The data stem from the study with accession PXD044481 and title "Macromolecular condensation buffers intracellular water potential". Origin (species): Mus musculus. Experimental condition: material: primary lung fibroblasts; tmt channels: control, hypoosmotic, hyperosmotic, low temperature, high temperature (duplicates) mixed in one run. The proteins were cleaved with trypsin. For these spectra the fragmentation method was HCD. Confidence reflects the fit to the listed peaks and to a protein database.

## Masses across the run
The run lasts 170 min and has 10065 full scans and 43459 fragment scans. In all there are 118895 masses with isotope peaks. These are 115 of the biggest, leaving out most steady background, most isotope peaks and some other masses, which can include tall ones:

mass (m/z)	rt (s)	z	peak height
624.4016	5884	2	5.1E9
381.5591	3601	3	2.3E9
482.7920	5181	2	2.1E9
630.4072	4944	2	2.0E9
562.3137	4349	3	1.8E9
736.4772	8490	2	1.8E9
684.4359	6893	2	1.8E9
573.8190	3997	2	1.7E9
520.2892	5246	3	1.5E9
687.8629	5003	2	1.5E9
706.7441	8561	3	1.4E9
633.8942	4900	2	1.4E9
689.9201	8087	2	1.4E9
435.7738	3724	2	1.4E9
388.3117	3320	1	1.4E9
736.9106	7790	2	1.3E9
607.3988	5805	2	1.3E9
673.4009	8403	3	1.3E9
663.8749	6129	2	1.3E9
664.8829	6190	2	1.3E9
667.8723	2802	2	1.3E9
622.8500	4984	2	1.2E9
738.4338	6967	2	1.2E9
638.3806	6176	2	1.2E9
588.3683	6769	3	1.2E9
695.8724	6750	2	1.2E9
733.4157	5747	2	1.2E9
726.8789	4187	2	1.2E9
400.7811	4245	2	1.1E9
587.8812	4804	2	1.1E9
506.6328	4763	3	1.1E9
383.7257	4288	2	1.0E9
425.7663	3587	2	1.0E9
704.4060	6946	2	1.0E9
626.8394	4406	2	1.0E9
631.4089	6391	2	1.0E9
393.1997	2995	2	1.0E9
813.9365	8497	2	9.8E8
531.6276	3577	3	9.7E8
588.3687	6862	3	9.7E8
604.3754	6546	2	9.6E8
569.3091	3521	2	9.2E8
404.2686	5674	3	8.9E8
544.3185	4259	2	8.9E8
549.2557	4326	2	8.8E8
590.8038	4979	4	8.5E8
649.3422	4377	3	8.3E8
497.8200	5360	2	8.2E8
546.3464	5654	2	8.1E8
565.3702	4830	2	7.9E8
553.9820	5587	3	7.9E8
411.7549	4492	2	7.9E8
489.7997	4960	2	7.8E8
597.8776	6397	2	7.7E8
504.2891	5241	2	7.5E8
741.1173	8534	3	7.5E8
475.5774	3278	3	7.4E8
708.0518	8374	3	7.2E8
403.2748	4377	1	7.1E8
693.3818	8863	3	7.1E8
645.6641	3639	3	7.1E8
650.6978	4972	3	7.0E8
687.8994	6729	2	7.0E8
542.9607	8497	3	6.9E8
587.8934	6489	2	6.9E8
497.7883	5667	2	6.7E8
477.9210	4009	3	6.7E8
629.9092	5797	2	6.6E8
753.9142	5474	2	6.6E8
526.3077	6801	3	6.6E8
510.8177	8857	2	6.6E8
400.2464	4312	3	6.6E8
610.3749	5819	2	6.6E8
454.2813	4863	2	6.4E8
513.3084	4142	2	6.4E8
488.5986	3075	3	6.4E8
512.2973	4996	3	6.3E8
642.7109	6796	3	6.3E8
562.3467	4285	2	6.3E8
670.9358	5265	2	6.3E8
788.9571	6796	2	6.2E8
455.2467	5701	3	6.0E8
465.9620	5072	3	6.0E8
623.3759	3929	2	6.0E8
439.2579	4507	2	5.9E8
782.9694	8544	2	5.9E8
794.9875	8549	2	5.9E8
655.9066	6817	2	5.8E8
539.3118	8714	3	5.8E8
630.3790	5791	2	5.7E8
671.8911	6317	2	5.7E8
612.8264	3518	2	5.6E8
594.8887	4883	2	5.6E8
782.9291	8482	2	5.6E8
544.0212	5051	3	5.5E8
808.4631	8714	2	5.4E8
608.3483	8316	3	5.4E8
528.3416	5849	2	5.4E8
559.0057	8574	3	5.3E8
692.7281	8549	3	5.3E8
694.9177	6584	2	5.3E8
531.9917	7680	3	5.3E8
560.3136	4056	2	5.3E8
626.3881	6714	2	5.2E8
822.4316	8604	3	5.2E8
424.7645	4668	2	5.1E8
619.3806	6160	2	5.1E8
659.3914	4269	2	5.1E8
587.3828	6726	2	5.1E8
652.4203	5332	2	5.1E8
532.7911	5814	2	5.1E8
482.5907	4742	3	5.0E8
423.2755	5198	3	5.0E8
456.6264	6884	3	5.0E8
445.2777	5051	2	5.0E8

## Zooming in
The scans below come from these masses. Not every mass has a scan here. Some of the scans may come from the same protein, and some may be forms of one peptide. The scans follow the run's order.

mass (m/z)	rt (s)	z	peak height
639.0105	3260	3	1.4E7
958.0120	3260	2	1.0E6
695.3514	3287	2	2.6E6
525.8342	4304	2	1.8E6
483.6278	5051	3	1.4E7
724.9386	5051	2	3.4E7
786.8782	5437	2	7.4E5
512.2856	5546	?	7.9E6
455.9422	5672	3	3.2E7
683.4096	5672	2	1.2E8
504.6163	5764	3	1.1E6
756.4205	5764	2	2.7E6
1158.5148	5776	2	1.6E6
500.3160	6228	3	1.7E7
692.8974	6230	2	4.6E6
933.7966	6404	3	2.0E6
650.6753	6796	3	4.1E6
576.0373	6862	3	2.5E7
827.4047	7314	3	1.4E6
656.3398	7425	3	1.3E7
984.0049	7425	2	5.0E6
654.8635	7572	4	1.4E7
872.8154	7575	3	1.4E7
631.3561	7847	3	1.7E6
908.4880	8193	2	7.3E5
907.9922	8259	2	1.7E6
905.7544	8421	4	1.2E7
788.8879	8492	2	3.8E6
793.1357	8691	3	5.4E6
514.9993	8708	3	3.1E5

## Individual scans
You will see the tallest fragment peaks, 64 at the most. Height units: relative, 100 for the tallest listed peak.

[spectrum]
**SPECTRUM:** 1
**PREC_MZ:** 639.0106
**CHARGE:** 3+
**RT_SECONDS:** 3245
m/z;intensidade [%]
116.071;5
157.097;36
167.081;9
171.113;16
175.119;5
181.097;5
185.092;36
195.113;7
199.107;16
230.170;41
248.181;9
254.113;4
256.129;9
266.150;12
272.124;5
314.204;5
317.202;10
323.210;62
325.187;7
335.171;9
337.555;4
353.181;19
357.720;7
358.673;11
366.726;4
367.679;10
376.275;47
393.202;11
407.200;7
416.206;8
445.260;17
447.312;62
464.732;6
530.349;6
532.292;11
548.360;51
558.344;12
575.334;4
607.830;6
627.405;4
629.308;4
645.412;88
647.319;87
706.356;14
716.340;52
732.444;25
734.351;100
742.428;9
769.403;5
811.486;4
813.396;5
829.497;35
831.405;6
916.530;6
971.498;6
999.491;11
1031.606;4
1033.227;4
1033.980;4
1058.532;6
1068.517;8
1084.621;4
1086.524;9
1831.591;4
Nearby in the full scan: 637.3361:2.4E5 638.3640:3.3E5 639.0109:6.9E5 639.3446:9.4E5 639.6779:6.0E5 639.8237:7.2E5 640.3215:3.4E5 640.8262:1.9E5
Matched peaks: 376.275 y1, 447.312 y2, 548.360 y3, 645.412 y4, 323.210 y4++, 732.444 y5, 366.726 y5++, 829.497 y6, 916.530 y7, 1084.621 y9, 317.202 b1, 445.260 b2, 532.292 b3, 647.319 b4, 734.351 b5, 831.405 b6, 999.491 b8, 1086.524 b9, 530.349 y3-H2O, 627.405 y4-H2O, 314.204 y4-H2O++, 357.720 y5-H2O++, 811.486 y6-H2O, 629.308 b4-H2O, 716.340 b5-H2O, 813.396 b6-H2O, 1068.517 b9-H2O, 706.356 a5, 971.498 a8, 1058.532 a9, 157.097 int SP-CO, 167.081 int SP-H2O, 171.113 int PT-CO, 181.097 int PT-H2O, 185.092 int SP, 195.113 int PP, 199.107 int PT, 254.113 int SPS-H2O, 256.129 int PAS, 266.150 int PPA, 272.124 int SPS, 353.181 int SPPA, 230.170 tag ion
Sequence: (tmt)-SQSDSPPASPSPTAK(tmt) (confidence 0.99)
Source protein: Protein phosphatase 1, regulatory subunit 12B (Ppp1r12b, A0A571BGD8)

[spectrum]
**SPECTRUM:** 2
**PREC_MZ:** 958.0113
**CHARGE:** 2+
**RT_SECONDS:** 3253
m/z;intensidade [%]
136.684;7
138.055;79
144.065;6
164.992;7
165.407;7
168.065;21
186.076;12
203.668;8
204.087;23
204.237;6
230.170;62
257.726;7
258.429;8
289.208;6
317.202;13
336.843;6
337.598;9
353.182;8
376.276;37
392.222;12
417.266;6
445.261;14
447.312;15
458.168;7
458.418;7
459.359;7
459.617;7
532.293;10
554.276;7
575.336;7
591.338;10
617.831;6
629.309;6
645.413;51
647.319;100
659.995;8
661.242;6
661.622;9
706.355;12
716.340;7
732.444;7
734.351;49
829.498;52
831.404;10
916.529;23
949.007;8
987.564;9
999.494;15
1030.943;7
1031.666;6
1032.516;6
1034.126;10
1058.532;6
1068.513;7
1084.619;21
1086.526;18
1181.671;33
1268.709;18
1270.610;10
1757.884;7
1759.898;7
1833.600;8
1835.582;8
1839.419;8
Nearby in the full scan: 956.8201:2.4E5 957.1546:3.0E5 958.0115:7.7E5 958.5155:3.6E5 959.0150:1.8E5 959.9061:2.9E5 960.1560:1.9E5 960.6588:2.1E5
The same neutral mass as scan 1, in a different charge state and at about the same time. The peaks in common include scan 1's b9, y1, y2, y4, y5, y6, y7 and y9.
Matched peaks: 376.276 y1, 447.312 y2, 645.413 y4, 732.444 y5, 829.498 y6, 916.529 y7, 987.564 y8, 1084.619 y9, 1181.671 y10, 591.338 y10++, 1268.709 y11, 317.202 b1, 445.261 b2, 532.293 b3, 647.319 b4, 734.351 b5, 831.404 b6, 999.494 b8, 1086.526 b9, 1270.610 b11, 629.309 b4-H2O, 716.340 b5-H2O, 1068.513 b9-H2O, 289.208 a1, 417.266 a2, 706.355 a5, 1058.532 a9, 949.007 parent-H2O++, 353.182 int SPPA, 230.170 tag ion
Sequence: (tmt)-SQSDSPPASPSPTAK(tmt) (confidence 0.99)
Source protein: Protein phosphatase 1, regulatory subunit 12B (Ppp1r12b, A0A571BGD8)

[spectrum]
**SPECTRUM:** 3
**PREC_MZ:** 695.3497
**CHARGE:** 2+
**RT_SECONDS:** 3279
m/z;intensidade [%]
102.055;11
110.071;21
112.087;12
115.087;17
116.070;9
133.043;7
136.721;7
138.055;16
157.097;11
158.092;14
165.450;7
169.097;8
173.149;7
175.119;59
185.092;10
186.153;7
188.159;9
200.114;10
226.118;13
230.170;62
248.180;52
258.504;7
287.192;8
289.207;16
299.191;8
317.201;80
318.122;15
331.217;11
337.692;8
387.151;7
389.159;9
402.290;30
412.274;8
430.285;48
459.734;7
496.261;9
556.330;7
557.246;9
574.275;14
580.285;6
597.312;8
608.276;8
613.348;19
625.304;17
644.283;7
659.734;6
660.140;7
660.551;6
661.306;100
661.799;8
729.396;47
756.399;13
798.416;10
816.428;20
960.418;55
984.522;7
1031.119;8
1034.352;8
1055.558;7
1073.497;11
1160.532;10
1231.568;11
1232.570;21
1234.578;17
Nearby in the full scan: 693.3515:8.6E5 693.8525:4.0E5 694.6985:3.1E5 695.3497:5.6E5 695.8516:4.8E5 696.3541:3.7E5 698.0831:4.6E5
Matched peaks: 175.119 y1, 574.275 y5, 661.306 y6, 960.418 y9, 1073.497 y10, 317.201 b1, 430.285 b2, 729.396 b5, 816.428 b6, 984.522 b8, 1055.558 b9, 158.092 y1-NH3, 318.122 y2-NH3, 389.159 y3-NH3, 557.246 y5-NH3, 644.283 y6-NH3, 412.274 b2-H2O, 798.416 b6-H2O, 289.207 a1, 402.290 a2, 157.097 int PS-CO, 169.097 int PA, 185.092 int PS, 387.151 int PSDS, 112.087 imm. R-NH3, 133.043 imm. C(cam), 230.170 tag ion
Sequence: (tmt)-SLPSDSPAAC(cam)R (confidence 0.99)
Source protein: Protein phosphatase Slingshot homolog 1 (Ssh1, Q76I79)

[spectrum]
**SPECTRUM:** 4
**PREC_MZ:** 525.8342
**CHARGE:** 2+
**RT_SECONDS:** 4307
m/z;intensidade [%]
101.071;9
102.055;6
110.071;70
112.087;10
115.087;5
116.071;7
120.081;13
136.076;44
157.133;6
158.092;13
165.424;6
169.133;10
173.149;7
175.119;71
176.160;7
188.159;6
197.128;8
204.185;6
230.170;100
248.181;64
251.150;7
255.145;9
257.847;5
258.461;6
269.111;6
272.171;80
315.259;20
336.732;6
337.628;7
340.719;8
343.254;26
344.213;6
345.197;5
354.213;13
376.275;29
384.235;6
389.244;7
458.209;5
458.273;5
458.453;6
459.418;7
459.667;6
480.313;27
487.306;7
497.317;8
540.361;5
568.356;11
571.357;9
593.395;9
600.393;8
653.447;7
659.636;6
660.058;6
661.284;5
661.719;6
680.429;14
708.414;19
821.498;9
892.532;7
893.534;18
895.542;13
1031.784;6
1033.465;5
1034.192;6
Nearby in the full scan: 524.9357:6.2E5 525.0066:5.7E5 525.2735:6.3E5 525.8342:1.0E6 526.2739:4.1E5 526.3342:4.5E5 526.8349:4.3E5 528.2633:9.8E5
Matched peaks: 175.119 y1, 458.273 y4, 571.357 y5, 708.414 y6, 343.254 b1, 480.313 b2, 593.395 b3, 680.429 b4, 340.719 b4++, 389.244 b5++, 158.092 y1-NH3, 354.213 y3-NH3, 315.259 a1, 110.071 imm. H, 112.087 imm. R-NH3, 230.170 tag ion
Sequence: (tmt)-LHLSPVR (confidence 0.80); or (tmt)-IHISPVR (confidence 0.15)
Source protein: Alpha-2-macroglobulin receptor-associated protein (Lrpap1, P55302)

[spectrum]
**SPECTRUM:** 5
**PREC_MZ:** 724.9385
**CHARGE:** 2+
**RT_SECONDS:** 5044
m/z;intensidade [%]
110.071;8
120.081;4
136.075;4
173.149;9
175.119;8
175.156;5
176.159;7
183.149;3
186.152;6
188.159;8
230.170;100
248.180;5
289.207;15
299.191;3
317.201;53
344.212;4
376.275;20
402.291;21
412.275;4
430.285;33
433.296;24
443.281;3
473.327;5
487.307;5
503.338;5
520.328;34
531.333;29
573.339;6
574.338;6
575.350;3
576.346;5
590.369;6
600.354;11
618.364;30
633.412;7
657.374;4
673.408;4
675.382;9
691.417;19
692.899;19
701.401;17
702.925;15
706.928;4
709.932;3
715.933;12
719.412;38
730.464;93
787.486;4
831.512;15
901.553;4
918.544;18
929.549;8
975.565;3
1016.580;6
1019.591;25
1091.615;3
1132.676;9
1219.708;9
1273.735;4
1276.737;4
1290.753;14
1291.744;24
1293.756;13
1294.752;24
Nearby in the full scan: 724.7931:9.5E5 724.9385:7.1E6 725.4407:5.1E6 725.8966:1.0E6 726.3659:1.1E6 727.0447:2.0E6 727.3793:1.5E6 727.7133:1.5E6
Matched peaks: 376.275 y1, 433.296 y2, 520.328 y3, 633.412 y4, 730.464 y5, 831.512 y6, 918.544 y7, 1019.591 y8, 1132.676 y9, 317.201 b1, 430.285 b2, 531.333 b3, 618.364 b4, 719.412 b5, 929.549 b7, 1016.580 b8, 412.275 b2-H2O, 600.354 b4-H2O, 701.401 b5-H2O, 289.207 a1, 402.291 a2, 503.338 a3, 590.369 a4, 691.417 a5, 901.553 a7, 715.933 parent-H2O++, 230.170 tag ion
Sequence: (tmt)-SITSTPLSGK(tmt) (confidence 0.99)
Source protein: Ankycorbin (Rai14, Q9EP71)

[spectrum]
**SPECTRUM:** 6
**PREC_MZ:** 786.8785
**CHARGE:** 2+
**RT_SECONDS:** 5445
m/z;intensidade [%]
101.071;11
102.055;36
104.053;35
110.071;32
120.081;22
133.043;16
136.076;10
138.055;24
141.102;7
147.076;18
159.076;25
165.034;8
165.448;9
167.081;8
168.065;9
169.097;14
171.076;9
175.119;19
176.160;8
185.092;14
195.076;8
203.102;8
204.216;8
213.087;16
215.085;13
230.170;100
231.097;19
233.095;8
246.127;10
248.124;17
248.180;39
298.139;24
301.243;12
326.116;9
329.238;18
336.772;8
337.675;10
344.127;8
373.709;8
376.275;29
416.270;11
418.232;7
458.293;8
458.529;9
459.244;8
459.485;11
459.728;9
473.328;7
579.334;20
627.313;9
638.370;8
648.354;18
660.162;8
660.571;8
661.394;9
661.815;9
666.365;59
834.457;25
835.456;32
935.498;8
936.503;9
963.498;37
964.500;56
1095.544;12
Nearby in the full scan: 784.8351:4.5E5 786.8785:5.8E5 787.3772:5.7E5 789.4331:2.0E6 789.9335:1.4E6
Matched peaks: 147.076 y2, 248.124 y3, 329.238 b1, 416.270 b2, 579.334 b3, 666.365 b4, 834.457 b6, 963.498 b7, 648.354 b4-H2O, 301.243 a1, 638.370 a4, 935.498 a7, 298.139 int PAE, 102.055 imm. E, 104.053 imm. M, 136.076 imm. Y, 230.170 tag ion, 835.456 b6 13C, 936.503 a7 13C, 964.500 b7 13C
Sequence: (tmt)-VSYSPAEMTETGA isolated at M+1 (confidence 0.99)
Source protein: Carbonic anhydrase 9 (Ca9, Q8VHB5)

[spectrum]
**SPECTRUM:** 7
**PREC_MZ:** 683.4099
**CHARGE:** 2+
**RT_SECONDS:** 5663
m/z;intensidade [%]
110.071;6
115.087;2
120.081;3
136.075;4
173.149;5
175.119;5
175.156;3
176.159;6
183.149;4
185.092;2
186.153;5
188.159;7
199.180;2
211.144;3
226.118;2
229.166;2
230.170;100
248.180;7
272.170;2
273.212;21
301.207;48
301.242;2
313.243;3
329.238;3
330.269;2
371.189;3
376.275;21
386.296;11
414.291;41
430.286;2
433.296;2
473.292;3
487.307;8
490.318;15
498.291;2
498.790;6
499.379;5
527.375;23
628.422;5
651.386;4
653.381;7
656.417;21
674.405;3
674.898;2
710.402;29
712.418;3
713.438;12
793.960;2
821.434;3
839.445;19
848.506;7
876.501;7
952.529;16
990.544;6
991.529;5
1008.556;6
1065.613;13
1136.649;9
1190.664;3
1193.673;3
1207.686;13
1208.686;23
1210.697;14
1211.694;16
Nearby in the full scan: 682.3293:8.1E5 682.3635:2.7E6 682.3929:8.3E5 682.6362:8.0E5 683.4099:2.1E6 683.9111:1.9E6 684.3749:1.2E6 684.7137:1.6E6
Matched peaks: 376.275 y1, 490.318 y2, 653.381 y3, 710.402 y4, 839.445 y5, 952.529 y6, 1065.613 y7, 301.207 b1, 414.291 b2, 527.375 b3, 656.417 b4, 713.438 b5, 876.501 b6, 990.544 b7, 473.292 y2-NH3, 821.434 y5-H2O, 273.212 a1, 386.296 a2, 499.379 a3, 628.422 a4, 848.506 a6, 674.405 parent-H2O++, 674.898 parent-NH3++, 136.075 imm. Y, 230.170 tag ion
Sequence: (tmt)-ALLEGYNK(tmt) (confidence 0.99)
Source protein: Dynactin subunit 3 (Dctn3, Q9Z0Y1)

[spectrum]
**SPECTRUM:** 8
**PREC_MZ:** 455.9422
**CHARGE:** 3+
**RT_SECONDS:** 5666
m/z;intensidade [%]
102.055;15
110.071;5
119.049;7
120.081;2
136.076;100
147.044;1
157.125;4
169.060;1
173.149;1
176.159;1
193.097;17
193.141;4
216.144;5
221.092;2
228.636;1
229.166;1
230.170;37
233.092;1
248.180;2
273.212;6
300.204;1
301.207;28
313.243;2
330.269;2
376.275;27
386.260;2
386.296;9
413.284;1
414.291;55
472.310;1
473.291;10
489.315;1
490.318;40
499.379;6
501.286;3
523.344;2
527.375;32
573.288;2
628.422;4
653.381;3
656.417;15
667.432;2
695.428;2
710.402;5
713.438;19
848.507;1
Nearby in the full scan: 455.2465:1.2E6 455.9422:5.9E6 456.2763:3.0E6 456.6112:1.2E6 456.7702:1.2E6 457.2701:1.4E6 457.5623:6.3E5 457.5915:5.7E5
The same neutral mass as scan 7, in a different charge state and at about the same time. The peaks in common include that scan's b2, b3, b4, b5, y1, y2, y3 and y4.
Matched peaks: 376.275 y1, 490.318 y2, 653.381 y3, 710.402 y4, 301.207 b1, 414.291 b2, 527.375 b3, 656.417 b4, 713.438 b5, 472.310 y2-H2O, 473.291 y2-NH3, 695.428 b5-H2O, 273.212 a1, 386.296 a2, 499.379 a3, 628.422 a4, 193.097 int GY-CO, 221.092 int GY, 102.055 imm. E, 136.076 imm. Y, 230.170 tag ion
Sequence: (tmt)-ALLEGYNK(tmt) (confidence 0.99)
Source protein: Dynactin subunit 3 (Dctn3, Q9Z0Y1)

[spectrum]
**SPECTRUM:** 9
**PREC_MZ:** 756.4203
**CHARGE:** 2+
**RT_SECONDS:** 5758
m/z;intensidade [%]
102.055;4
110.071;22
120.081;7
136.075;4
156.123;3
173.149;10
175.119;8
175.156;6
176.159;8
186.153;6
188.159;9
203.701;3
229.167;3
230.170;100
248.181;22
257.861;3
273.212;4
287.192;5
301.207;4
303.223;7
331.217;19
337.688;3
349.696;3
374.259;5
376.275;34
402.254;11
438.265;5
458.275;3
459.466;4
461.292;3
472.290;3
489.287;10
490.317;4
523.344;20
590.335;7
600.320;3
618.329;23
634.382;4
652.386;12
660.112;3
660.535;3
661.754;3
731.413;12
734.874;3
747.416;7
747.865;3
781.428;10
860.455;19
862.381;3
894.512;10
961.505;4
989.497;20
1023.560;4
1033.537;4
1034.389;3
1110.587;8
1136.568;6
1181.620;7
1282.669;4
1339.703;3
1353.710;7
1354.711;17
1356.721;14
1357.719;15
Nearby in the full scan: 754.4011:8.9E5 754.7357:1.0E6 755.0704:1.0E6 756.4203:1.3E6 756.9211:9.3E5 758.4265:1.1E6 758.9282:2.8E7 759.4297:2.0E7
Matched peaks: 376.275 y1, 523.344 y2, 652.386 y3, 781.428 y4, 894.512 y5, 1023.560 y6, 1110.587 y7, 1181.620 y8, 331.217 b1, 402.254 b2, 489.287 b3, 618.329 b4, 731.413 b5, 860.455 b6, 989.497 b7, 1136.568 b8, 634.382 y3-H2O, 600.320 b4-H2O, 303.223 a1, 374.259 a2, 461.292 a3, 590.335 a4, 961.505 a7, 747.416 parent-H2O++, 102.055 imm. E, 120.081 imm. F, 230.170 tag ion
Sequence: (tmt)-TASELEEFK(tmt) (confidence 0.99)
Source protein: Tubby-related protein 4 (Tulp4, Q9JIL5)

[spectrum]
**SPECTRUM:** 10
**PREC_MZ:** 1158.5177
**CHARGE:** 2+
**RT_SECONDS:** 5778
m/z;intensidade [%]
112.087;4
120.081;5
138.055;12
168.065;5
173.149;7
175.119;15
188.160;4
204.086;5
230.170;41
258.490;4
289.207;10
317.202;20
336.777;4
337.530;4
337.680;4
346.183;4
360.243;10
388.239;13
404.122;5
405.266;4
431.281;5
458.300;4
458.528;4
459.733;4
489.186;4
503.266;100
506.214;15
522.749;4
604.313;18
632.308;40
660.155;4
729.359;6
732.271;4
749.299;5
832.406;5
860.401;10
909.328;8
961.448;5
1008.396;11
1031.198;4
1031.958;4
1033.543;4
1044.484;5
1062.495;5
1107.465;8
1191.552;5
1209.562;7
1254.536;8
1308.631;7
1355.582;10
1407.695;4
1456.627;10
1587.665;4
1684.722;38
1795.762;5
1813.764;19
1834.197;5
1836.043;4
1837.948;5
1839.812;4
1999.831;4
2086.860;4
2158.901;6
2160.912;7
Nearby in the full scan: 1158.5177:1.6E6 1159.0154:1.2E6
Matched peaks: 175.119 y1, 346.183 y3, 506.214 y4, 749.299 y6, 909.328 y7, 1008.396 y8, 1107.465 y9, 1254.536 y10, 1355.582 y11, 1456.627 y12, 1587.665 y13, 1684.722 y14, 1813.764 y15, 1999.831 y17, 317.202 b1, 388.239 b2, 503.266 b3, 632.308 b4, 729.359 b5, 860.401 b6, 961.448 b7, 1062.495 b8, 1209.562 b9, 1308.631 b10, 1407.695 b11, 489.186 y4-NH3, 732.271 y6-NH3, 1795.762 y15-H2O, 1044.484 b8-H2O, 1191.552 b9-H2O, 289.207 a1, 360.243 a2, 604.313 a4, 832.406 a6, 404.122 int C(cam)NE, 112.087 imm. R-NH3, 120.081 imm. F, 230.170 tag ion
Sequence: (tmt)-SADEPMTTFVVC(cam)NEC(cam)GNR (confidence 0.99)
Source protein: Transcription elongation factor A protein 1 (Tcea1, P10711)

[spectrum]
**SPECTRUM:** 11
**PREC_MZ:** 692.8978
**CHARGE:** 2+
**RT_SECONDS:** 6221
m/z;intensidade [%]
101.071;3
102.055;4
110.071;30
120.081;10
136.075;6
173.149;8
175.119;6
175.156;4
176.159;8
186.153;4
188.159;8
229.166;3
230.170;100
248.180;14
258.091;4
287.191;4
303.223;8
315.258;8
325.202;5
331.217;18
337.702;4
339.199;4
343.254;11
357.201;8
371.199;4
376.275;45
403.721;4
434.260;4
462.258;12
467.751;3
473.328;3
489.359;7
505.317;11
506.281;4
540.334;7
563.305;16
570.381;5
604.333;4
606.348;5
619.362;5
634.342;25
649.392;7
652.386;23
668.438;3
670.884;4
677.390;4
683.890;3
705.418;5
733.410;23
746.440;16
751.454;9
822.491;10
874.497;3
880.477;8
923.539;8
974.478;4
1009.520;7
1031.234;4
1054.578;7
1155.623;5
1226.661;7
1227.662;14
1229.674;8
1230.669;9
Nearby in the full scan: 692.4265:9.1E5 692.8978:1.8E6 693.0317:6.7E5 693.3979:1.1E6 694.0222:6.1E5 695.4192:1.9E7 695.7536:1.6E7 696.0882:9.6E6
Matched peaks: 376.275 y1, 505.317 y2, 652.386 y3, 751.454 y4, 822.491 y5, 923.539 y6, 1054.578 y7, 331.217 b1, 462.258 b2, 563.305 b3, 634.342 b4, 733.410 b5, 880.477 b6, 1009.520 b7, 303.223 a1, 434.260 a2, 606.348 a4, 705.418 a5, 683.890 parent-H2O++, 102.055 imm. E, 120.081 imm. F, 230.170 tag ion
Sequence: (tmt)-TMTAVFEK(tmt) (confidence 0.99)
Source protein: Protein phosphatase 1 regulatory subunit 21 (Ppp1r21, Q3TDD9)

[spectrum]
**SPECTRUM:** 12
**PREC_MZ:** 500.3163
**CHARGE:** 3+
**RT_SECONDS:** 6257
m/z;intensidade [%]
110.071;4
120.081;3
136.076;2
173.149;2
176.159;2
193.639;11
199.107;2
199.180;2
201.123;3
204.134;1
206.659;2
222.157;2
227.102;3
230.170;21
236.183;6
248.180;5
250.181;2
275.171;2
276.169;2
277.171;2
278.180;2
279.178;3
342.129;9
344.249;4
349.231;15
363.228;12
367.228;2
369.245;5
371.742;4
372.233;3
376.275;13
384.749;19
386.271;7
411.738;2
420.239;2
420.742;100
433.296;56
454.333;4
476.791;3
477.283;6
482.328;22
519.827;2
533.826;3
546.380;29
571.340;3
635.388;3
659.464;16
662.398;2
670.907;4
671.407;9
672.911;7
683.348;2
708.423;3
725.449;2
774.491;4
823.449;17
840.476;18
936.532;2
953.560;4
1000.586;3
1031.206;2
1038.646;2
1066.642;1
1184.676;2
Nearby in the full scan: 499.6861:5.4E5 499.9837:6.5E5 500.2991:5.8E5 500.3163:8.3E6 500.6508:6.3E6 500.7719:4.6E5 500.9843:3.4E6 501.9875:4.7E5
Matched peaks: 376.275 y1, 433.296 y2, 546.380 y3, 659.464 y4, 774.491 y5, 1000.586 y7, 386.271 b1, 193.639 b1++, 250.181 b2++, 725.449 b4, 363.228 b4++, 840.476 b5, 420.742 b5++, 953.560 b6, 477.283 b6++, 1066.642 b7, 533.826 b7++, 482.328 b2-NH3, 708.423 b4-NH3, 823.449 b5-NH3, 411.738 b5-H2O++, 936.532 b6-NH3, 1038.646 a7, 199.107 int PE-CO, 227.102 int PE, 342.129 int PED, 230.170 tag ion
Sequence: (tmt)-RIPEDILGK(tmt) (confidence 0.99)
Source protein: Dual specificity mitogen-activated protein kinase kinase 2 (Map2k2, Q63932)

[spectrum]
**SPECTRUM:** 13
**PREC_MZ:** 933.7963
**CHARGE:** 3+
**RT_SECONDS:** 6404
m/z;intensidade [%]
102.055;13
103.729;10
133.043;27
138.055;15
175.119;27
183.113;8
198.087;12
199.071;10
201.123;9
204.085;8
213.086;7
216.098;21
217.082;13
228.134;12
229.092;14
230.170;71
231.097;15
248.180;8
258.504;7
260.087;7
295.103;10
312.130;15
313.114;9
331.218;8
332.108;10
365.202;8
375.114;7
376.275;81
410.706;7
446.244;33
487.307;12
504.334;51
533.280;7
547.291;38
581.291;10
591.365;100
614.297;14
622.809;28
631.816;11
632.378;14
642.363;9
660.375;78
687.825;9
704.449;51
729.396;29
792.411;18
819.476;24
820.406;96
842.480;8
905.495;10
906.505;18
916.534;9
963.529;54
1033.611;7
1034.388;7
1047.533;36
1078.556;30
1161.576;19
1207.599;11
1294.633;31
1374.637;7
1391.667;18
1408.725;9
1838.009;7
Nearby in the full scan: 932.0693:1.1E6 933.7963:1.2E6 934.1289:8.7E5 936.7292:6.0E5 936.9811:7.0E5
Matched peaks: 376.275 y1, 504.334 y2, 591.365 y3, 704.449 y4, 819.476 y5, 906.505 y6, 963.529 y7, 1078.556 y8, 1207.599 y9, 1294.633 y10, 331.218 b1, 446.244 b2, 547.291 b3, 660.375 b4, 820.406 b5, 1047.533 b7, 1161.576 b8, 1391.667 b10, 487.307 y2-NH3, 642.363 b4-H2O, 1374.637 b10-NH3, 632.378 a4, 792.411 a5, 183.113 int IS-H2O, 198.087 int NT-H2O, 199.071 int DT-H2O, 201.123 int IS, 213.086 int TE-H2O, 216.098 int NT, 217.082 int DT, 228.134 int LN, 229.092 int NN, 231.097 int TE, 260.087 int N(deam)GS, 332.108 int SEN(deam), 375.114 int N(deam)GSD, 102.055 imm. E, 133.043 imm. C(cam), 230.170 tag ion
Sequence: (tmt)-TDTLC(cam)LNNTEISEN(deam)GSDLSQK(tmt) isolated at M+1 (confidence 0.90)
Source protein: Ankycorbin (Rai14, Q9EP71)

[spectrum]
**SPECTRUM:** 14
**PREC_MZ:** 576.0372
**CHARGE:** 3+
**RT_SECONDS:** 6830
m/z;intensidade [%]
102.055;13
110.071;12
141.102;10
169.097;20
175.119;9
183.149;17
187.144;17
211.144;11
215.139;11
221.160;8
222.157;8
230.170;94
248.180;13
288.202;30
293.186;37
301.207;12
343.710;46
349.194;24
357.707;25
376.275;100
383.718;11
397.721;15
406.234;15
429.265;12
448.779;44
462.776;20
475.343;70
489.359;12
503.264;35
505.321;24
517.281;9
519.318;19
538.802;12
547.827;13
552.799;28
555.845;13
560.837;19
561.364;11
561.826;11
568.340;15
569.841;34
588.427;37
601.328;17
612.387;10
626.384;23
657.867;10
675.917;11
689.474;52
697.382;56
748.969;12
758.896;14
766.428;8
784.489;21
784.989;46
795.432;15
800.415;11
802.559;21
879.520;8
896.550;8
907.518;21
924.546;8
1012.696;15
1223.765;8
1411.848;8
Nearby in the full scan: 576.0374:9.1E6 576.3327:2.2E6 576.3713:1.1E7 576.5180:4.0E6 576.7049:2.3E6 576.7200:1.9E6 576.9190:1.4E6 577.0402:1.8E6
Matched peaks: 376.275 y1, 475.343 y2, 588.427 y3, 689.474 y4, 802.559 y5, 1012.696 y7, 301.207 b1, 429.265 b2, 293.186 b3++, 357.707 b4++, 406.234 b5++, 924.546 b6, 462.776 b6++, 519.318 b7++, 569.841 b8++, 626.384 b9++, 675.917 b10++, 568.340 b3-NH3, 697.382 b4-NH3, 349.194 b4-NH3++, 397.721 b5-NH3++, 907.518 b6-NH3, 560.837 b8-H2O++, 896.550 a6, 183.149 int PL-CO, 187.144 int LT-CO, 211.144 int PL, 215.139 int LT, 102.055 imm. E, 230.170 tag ion
Sequence: (tmt)-AQREPLLTLVK(tmt) (confidence 0.99)
Source protein: 26S proteasome non-ATPase regulatory subunit 2 (Psmd2, Q8VDM4)

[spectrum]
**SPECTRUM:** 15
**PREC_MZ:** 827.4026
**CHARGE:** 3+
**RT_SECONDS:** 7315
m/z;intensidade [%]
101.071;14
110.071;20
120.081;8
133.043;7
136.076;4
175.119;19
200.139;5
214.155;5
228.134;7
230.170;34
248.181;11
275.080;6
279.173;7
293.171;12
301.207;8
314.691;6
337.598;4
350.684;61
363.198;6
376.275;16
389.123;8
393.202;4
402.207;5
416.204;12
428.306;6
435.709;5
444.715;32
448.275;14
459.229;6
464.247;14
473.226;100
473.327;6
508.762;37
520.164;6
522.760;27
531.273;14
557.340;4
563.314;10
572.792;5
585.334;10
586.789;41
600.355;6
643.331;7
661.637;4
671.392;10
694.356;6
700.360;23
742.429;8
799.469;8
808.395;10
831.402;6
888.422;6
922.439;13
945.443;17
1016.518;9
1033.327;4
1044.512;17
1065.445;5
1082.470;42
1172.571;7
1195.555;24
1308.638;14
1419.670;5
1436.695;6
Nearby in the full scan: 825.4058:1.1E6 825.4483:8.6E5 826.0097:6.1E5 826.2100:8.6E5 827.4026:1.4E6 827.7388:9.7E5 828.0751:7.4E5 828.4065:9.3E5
Matched peaks: 175.119 y1, 363.198 y3, 464.247 y4, 563.314 y5, 694.356 y6, 808.395 y7, 922.439 y8, 1082.470 y9, 1195.555 y10, 1308.638 y11, 1436.695 y12, 301.207 b1, 448.275 b2, 585.334 b3, 293.171 b3++, 700.360 b4, 350.684 b4++, 831.402 b5, 416.204 b5++, 888.422 b6, 444.715 b6++, 945.443 b7, 473.226 b7++, 1044.512 b8, 522.760 b8++, 1172.571 b9, 586.789 b9++, 643.331 b10++, 1065.445 y9-NH3, 1419.670 y12-NH3, 435.709 b6-H2O++, 557.340 a3, 1016.518 a8, 200.139 int VQ-CO, 228.134 int VQ, 275.080 int C(cam)N, 389.123 int C(cam)NN, 520.164 int C(cam)NNM, 101.071 imm. Q, 110.071 imm. H, 120.081 imm. F, 133.043 imm. C(cam), 230.170 tag ion
Sequence: (tmt)-AFHDMGGVQLIC(cam)NNMVTSTR (confidence 0.99)
Source protein: Dual E2 ubiquitin-conjugating enzyme/E3 ubiquitin-protein ligase BIRC6 (Birc6, O88738)

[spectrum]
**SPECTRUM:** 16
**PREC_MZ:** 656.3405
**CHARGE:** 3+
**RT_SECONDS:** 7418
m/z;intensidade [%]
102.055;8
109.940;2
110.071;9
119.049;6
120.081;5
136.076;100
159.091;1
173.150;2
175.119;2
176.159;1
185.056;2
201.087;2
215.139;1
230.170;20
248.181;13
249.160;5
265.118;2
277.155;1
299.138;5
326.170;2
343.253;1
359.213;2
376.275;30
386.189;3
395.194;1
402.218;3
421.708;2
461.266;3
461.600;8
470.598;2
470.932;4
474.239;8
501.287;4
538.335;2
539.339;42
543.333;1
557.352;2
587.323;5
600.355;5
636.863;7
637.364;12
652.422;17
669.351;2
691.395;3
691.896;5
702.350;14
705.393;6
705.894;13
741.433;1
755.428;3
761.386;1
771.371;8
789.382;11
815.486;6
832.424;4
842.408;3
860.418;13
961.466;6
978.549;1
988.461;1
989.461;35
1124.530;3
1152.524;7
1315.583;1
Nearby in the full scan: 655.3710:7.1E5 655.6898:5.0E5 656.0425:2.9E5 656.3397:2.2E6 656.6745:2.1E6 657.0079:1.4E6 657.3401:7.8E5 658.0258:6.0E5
Matched peaks: 376.275 y1, 539.339 y2, 652.422 y3, 815.486 y4, 978.549 y5, 359.213 b1, 474.239 b2, 587.323 b3, 702.350 b4, 789.382 b5, 860.418 b6, 989.461 b7, 1152.524 b8, 1315.583 b9, 771.371 b5-H2O, 842.408 b6-H2O, 761.386 a5, 832.424 a6, 961.466 a7, 1124.530 a8, 201.087 int AE, 249.160 int YL-CO, 277.155 int YL, 102.055 imm. E, 136.076 imm. Y, 230.170 tag ion
Sequence: (tmt)-EDLDSAEYYLYK(tmt) (confidence 0.99)
Source protein: Small ribosomal subunit protein mS27 (Mrps27, Q8BK72)

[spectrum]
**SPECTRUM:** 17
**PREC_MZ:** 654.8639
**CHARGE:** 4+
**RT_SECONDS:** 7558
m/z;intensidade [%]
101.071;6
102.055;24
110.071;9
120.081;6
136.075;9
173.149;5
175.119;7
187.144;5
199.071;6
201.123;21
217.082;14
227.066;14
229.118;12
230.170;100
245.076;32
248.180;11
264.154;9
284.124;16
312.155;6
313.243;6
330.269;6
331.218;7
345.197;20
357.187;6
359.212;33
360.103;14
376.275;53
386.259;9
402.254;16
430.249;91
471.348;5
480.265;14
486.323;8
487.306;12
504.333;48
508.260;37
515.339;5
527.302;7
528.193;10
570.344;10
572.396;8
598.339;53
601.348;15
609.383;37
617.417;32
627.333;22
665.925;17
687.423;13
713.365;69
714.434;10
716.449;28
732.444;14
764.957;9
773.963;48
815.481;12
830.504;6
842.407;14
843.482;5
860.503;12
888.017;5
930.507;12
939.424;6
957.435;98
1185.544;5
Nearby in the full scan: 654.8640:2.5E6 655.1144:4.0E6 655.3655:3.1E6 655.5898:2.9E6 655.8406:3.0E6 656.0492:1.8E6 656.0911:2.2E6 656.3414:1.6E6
Matched peaks: 376.275 y1, 504.333 y2, 617.417 y3, 732.444 y4, 860.503 y5, 609.383 y6++, 665.925 y7++, 716.449 y8++, 773.963 y9++, 830.504 y10++, 888.017 y11++, 359.212 b1, 430.249 b2, 527.302 b3, 598.339 b4, 713.365 b5, 842.407 b6, 957.435 b7, 1185.544 b9, 486.323 y2-H2O, 487.306 y2-NH3, 714.434 y4-H2O, 843.482 y5-NH3, 764.957 y9-H2O++, 939.424 b7-H2O, 331.218 a1, 402.254 a2, 570.344 a4, 199.071 int DT-H2O, 201.123 int DI-CO, 217.082 int DT, 227.066 int DE-H2O, 229.118 int DI, 245.076 int DE, 284.124 int PAD, 360.103 int DED, 471.348 int LK(tmt), 528.193 int PADED, 572.396 int TLK(tmt), 601.348 int K(tmt)QD, 687.423 int DTLK(tmt), 101.071 imm. Q, 102.055 imm. E, 230.170 tag ion
Sequence: (tmt)-EAPADEDIDTLK(tmt)QDLQK(tmt) (confidence 0.99)
Source protein: Ankycorbin (Rai14, Q9EP71)

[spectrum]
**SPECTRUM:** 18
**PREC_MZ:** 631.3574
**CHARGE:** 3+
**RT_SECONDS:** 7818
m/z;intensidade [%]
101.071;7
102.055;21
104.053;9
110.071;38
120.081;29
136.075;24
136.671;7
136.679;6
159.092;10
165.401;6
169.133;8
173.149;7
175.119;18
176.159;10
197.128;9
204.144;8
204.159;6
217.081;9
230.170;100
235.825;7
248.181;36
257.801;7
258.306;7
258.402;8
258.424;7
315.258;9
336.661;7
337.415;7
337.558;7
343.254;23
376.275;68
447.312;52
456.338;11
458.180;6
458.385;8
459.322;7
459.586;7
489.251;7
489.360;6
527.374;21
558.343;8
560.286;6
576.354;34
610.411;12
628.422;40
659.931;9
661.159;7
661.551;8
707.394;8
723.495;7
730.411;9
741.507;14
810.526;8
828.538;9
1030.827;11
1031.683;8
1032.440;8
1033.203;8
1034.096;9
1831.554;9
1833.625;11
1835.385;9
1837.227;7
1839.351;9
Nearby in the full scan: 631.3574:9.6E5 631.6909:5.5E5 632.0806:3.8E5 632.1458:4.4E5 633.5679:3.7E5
Matched peaks: 376.275 y1, 447.312 y2, 576.354 y3, 707.394 y4, 343.254 b1, 456.338 b2, 527.374 b3, 628.422 b4, 741.507 b5, 828.538 b6, 558.343 y3-H2O, 610.411 b4-H2O, 723.495 b5-H2O, 810.526 b6-H2O, 315.258 a1, 102.055 imm. E, 104.053 imm. M, 230.170 tag ion
Sequence: (tmt)-ILATLSENNMEAK(tmt) (confidence 0.99)
Source protein: Large ribosomal subunit protein mL46 (Mrpl46, Q9EQI8)

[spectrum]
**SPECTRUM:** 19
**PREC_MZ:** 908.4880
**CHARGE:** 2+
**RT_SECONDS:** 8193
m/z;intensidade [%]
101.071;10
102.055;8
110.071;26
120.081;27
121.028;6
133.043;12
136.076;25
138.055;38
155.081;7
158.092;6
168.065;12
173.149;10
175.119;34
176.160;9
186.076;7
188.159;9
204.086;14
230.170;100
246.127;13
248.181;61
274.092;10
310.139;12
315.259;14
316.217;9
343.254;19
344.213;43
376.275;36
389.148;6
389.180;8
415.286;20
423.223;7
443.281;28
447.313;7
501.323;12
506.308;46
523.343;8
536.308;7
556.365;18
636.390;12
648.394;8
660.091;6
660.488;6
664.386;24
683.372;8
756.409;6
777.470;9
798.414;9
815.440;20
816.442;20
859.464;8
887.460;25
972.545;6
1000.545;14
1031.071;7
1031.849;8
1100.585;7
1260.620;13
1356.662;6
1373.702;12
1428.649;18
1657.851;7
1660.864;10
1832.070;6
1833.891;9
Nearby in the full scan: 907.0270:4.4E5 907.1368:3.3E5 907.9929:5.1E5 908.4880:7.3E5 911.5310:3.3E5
Matched peaks: 175.119 y1, 506.308 y4, 815.440 y7, 344.213 b1, 443.281 b2, 556.365 b3, 887.460 b6, 1000.545 b7, 158.092 y1-NH3, 798.414 y7-NH3, 316.217 a1, 415.286 a2, 859.464 a6, 972.545 a7, 310.139 int PPD, 423.223 int IPPD, 120.081 imm. F, 133.043 imm. C(cam), 230.170 tag ion, 816.442 y7 13C
Sequence: (tmt)-NVLC(cam)GNIPPDLFAR isolated at M+1 (confidence 0.55)
Source protein: Transcription elongation factor A protein 1 (Tcea1, P10711), if the peptide is right

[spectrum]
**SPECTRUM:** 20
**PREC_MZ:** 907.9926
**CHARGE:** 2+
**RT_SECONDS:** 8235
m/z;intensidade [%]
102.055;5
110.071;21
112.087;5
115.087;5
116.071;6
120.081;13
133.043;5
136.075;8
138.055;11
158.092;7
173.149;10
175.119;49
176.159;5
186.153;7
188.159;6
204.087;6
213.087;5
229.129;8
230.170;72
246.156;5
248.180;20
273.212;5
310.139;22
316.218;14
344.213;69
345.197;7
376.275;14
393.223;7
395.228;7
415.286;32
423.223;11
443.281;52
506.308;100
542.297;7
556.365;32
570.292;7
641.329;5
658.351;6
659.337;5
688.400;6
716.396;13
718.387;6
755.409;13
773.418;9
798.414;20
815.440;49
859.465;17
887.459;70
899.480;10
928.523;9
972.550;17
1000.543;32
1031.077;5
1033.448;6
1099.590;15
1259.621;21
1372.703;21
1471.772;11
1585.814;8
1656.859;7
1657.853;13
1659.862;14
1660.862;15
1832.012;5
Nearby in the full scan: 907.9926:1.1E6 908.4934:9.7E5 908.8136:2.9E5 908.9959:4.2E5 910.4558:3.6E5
Matched peaks: 175.119 y1, 246.156 y2, 393.223 y3, 506.308 y4, 718.387 y6, 815.440 y7, 928.523 y8, 1099.590 y10, 1259.621 y11, 1372.703 y12, 1471.772 y13, 344.213 b1, 443.281 b2, 556.365 b3, 716.396 b4, 773.418 b5, 887.459 b6, 1000.543 b7, 158.092 y1-NH3, 229.129 y2-NH3, 798.414 y7-NH3, 755.409 b5-H2O, 316.218 a1, 415.286 a2, 688.400 a4, 859.465 a6, 972.550 a7, 899.480 parent-NH3++, 213.087 int PD, 310.139 int PPD, 423.223 int IPPD, 570.292 int PPDLF, 641.329 int PPDLFA, 112.087 imm. R-NH3, 120.081 imm. F, 133.043 imm. C(cam), 230.170 tag ion
Sequence: (tmt)-NVLC(cam)GNIPPDLFAR (confidence 0.99)
Source protein: Transcription elongation factor A protein 1 (Tcea1, P10711)

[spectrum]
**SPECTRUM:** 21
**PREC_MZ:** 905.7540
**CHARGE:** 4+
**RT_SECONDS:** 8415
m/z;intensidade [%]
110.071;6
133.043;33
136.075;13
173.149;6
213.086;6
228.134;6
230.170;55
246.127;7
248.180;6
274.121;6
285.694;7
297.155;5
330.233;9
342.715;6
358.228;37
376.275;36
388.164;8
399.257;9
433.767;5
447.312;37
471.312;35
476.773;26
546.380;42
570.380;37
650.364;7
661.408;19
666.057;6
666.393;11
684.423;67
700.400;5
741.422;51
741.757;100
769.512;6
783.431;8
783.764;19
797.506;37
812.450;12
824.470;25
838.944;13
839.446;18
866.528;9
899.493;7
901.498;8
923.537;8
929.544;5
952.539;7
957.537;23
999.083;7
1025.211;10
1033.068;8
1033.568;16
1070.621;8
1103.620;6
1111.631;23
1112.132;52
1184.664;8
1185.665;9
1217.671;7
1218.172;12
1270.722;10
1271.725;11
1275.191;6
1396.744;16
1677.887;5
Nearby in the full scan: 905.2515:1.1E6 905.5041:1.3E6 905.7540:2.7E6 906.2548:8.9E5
Matched peaks: 376.275 y1, 447.312 y2, 546.380 y3, 661.408 y4, 824.470 y5, 923.537 y6, 1270.722 y9, 666.057 y13+++, 1111.631 y15++, 741.422 y15+++, 1217.671 y17++, 358.228 b1, 471.312 b2, 570.380 b3, 684.423 b4, 797.506 b5, 957.537 b6, 1070.621 b7, 1184.664 b8, 1396.744 b10, 783.431 b16+++, 330.233 a1, 769.512 a5, 929.544 a6, 213.086 int PD, 228.134 int NI, 246.127 int IC(cam)-CO, 274.121 int IC(cam), 388.164 int NIC(cam), 952.539 int PDPEK(tmt)R, 133.043 imm. C(cam), 136.075 imm. Y, 230.170 tag ion, 666.393 y13+++ 13C, 741.757 y15+++ 13C, 783.764 b16+++ 13C, 1112.132 y15++ 13C, 1185.665 b8 13C, 1218.172 y17++ 13C, 1271.725 y9 13C
Sequence: (tmt)-QLVNIC(cam)INPDPEK(tmt)RPDIAYVYDVAK(tmt) isolated at M+2 (confidence 0.99)
Source protein: Serine/threonine-protein kinase Nek7 (Nek7, Q9ES74)

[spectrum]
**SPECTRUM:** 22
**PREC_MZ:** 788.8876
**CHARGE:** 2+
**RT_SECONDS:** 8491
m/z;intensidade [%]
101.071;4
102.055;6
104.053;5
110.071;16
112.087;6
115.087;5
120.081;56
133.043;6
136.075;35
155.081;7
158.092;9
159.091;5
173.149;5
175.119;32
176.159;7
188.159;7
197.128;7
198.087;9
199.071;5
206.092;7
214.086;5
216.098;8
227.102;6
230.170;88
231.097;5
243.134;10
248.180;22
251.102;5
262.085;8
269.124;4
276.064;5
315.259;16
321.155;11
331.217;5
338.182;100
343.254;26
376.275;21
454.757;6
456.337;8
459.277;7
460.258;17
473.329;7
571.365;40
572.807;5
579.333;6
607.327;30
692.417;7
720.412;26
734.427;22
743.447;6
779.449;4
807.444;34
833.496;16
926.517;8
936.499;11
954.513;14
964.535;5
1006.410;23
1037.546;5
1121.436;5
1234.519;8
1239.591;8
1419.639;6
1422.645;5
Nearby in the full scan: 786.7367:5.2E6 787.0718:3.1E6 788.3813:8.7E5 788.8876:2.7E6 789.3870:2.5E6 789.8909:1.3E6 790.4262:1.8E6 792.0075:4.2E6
Matched peaks: 175.119 y1, 338.182 y2, 1006.410 y7, 1121.436 y8, 1234.519 y9, 343.254 b1, 456.337 b2, 571.365 b3, 734.427 b4, 833.496 b5, 964.535 b6, 1239.591 b8, 158.092 y1-NH3, 321.155 y2-NH3, 315.259 a1, 104.053 imm. M, 112.087 imm. R-NH3, 133.043 imm. C(cam), 136.075 imm. Y, 230.170 tag ion
Sequence: (tmt)-LLDYVMC(cam)DYR (confidence 0.99)
Source protein: Trafficking protein particle complex subunit 11 (Trappc11, B2RXC1)

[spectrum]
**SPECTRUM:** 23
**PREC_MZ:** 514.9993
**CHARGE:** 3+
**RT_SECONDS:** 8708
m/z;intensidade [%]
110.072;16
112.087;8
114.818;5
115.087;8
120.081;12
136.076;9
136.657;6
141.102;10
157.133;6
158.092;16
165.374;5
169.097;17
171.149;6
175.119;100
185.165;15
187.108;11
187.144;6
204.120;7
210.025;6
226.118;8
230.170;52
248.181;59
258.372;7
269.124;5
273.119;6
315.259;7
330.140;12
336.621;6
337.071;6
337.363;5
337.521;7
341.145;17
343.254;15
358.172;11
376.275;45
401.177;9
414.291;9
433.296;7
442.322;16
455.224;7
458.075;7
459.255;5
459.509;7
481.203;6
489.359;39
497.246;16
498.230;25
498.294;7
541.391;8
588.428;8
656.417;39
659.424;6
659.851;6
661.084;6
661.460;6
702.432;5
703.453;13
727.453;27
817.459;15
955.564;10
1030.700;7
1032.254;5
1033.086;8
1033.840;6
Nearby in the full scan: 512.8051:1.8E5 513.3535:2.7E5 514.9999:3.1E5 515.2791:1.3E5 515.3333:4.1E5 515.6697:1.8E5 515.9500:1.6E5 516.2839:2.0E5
Matched peaks: 376.275 y1, 489.359 y2, 588.428 y3, 703.453 y4, 343.254 b1, 442.322 b2, 541.391 b3, 656.417 b4, 727.453 b5, 955.564 b7, 315.259 a1, 230.170 tag ion
Sequence: (tmt)-IVVDAIDVLK(tmt) (confidence 0.99)
Source protein: DNA-dependent protein kinase catalytic subunit (Prkdc, P97313)

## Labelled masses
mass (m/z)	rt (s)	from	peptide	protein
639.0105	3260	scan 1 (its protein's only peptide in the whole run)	(tmt)-SQSDSPPASPSPTAK(tmt)	Ppp1r12b (rests on one peptide)
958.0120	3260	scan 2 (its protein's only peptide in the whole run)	(tmt)-SQSDSPPASPSPTAK(tmt)	Ppp1r12b (rests on one peptide)
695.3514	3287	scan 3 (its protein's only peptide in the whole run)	(tmt)-SLPSDSPAAC(cam)R	Ssh1 (rests on one peptide)
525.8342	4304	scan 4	(tmt)-LHLSPVR (I or L uncertain)	Lrpap1
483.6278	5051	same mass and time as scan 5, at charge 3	(tmt)-SITSTPLSGK(tmt)	Rai14
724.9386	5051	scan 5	(tmt)-SITSTPLSGK(tmt)	Rai14
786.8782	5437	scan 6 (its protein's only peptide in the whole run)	(tmt)-VSYSPAEMTETGA isolated at M+1	Ca9 (rests on one peptide)
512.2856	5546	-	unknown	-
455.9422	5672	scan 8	(tmt)-ALLEGYNK(tmt)	Dctn3
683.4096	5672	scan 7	(tmt)-ALLEGYNK(tmt)	Dctn3
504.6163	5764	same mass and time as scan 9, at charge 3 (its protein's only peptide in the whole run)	(tmt)-TASELEEFK(tmt)	Tulp4 (rests on one peptide)
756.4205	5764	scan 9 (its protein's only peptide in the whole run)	(tmt)-TASELEEFK(tmt)	Tulp4 (rests on one peptide)
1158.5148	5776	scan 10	(tmt)-SADEPMTTFVVC(cam)NEC(cam)GNR	Tcea1
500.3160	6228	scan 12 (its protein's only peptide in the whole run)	(tmt)-RIPEDILGK(tmt)	Map2k2 (rests on one peptide)
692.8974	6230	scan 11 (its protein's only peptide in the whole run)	(tmt)-TMTAVFEK(tmt)	Ppp1r21 (rests on one peptide)
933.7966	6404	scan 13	(tmt)-TDTLC(cam)LNNTEISEN(deam)GSDLSQK(tmt) isolated at M+1	Rai14
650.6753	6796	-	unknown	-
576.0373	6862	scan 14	(tmt)-AQREPLLTLVK(tmt)	Psmd2
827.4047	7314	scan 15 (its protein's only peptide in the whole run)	(tmt)-AFHDMGGVQLIC(cam)NNMVTSTR	Birc6 (rests on one peptide)
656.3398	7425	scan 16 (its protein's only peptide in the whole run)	(tmt)-EDLDSAEYYLYK(tmt)	Mrps27 (rests on one peptide)
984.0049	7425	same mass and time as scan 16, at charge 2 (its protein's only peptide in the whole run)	(tmt)-EDLDSAEYYLYK(tmt)	Mrps27 (rests on one peptide)
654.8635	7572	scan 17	(tmt)-EAPADEDIDTLK(tmt)QDLQK(tmt)	Rai14
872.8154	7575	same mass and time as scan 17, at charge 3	(tmt)-EAPADEDIDTLK(tmt)QDLQK(tmt)	Rai14
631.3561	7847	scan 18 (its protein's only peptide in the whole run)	(tmt)-ILATLSENNMEAK(tmt)	Mrpl46 (rests on one peptide)
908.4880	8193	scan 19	(tmt)-NVLC(cam)GNIPPDLFAR isolated at M+1 (uncertain)	Tcea1, if the peptide is right
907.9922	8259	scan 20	(tmt)-NVLC(cam)GNIPPDLFAR	Tcea1
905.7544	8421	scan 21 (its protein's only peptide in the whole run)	(tmt)-QLVNIC(cam)INPDPEK(tmt)RPDIAYVYDVAK(tmt) isolated at M+2	Nek7 (rests on one peptide)
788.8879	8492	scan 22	(tmt)-LLDYVMC(cam)DYR	Trappc11
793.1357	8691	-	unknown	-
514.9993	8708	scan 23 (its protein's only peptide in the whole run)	(tmt)-IVVDAIDVLK(tmt)	Prkdc (rests on one peptide)

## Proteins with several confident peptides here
- Scans 5, 13 and 17: 3 peptides of Ankycorbin (Rai14, Q9EP71). These scans cover residues 293-302, 465-485 and 525-541 of its 979 residues.
- Scans 10 and 20: 2 peptides of Transcription elongation factor A protein 1 (Tcea1, P10711). These scans cover residues 209-222 and 280-297 of its 301 residues. Scan 19 may belong here too.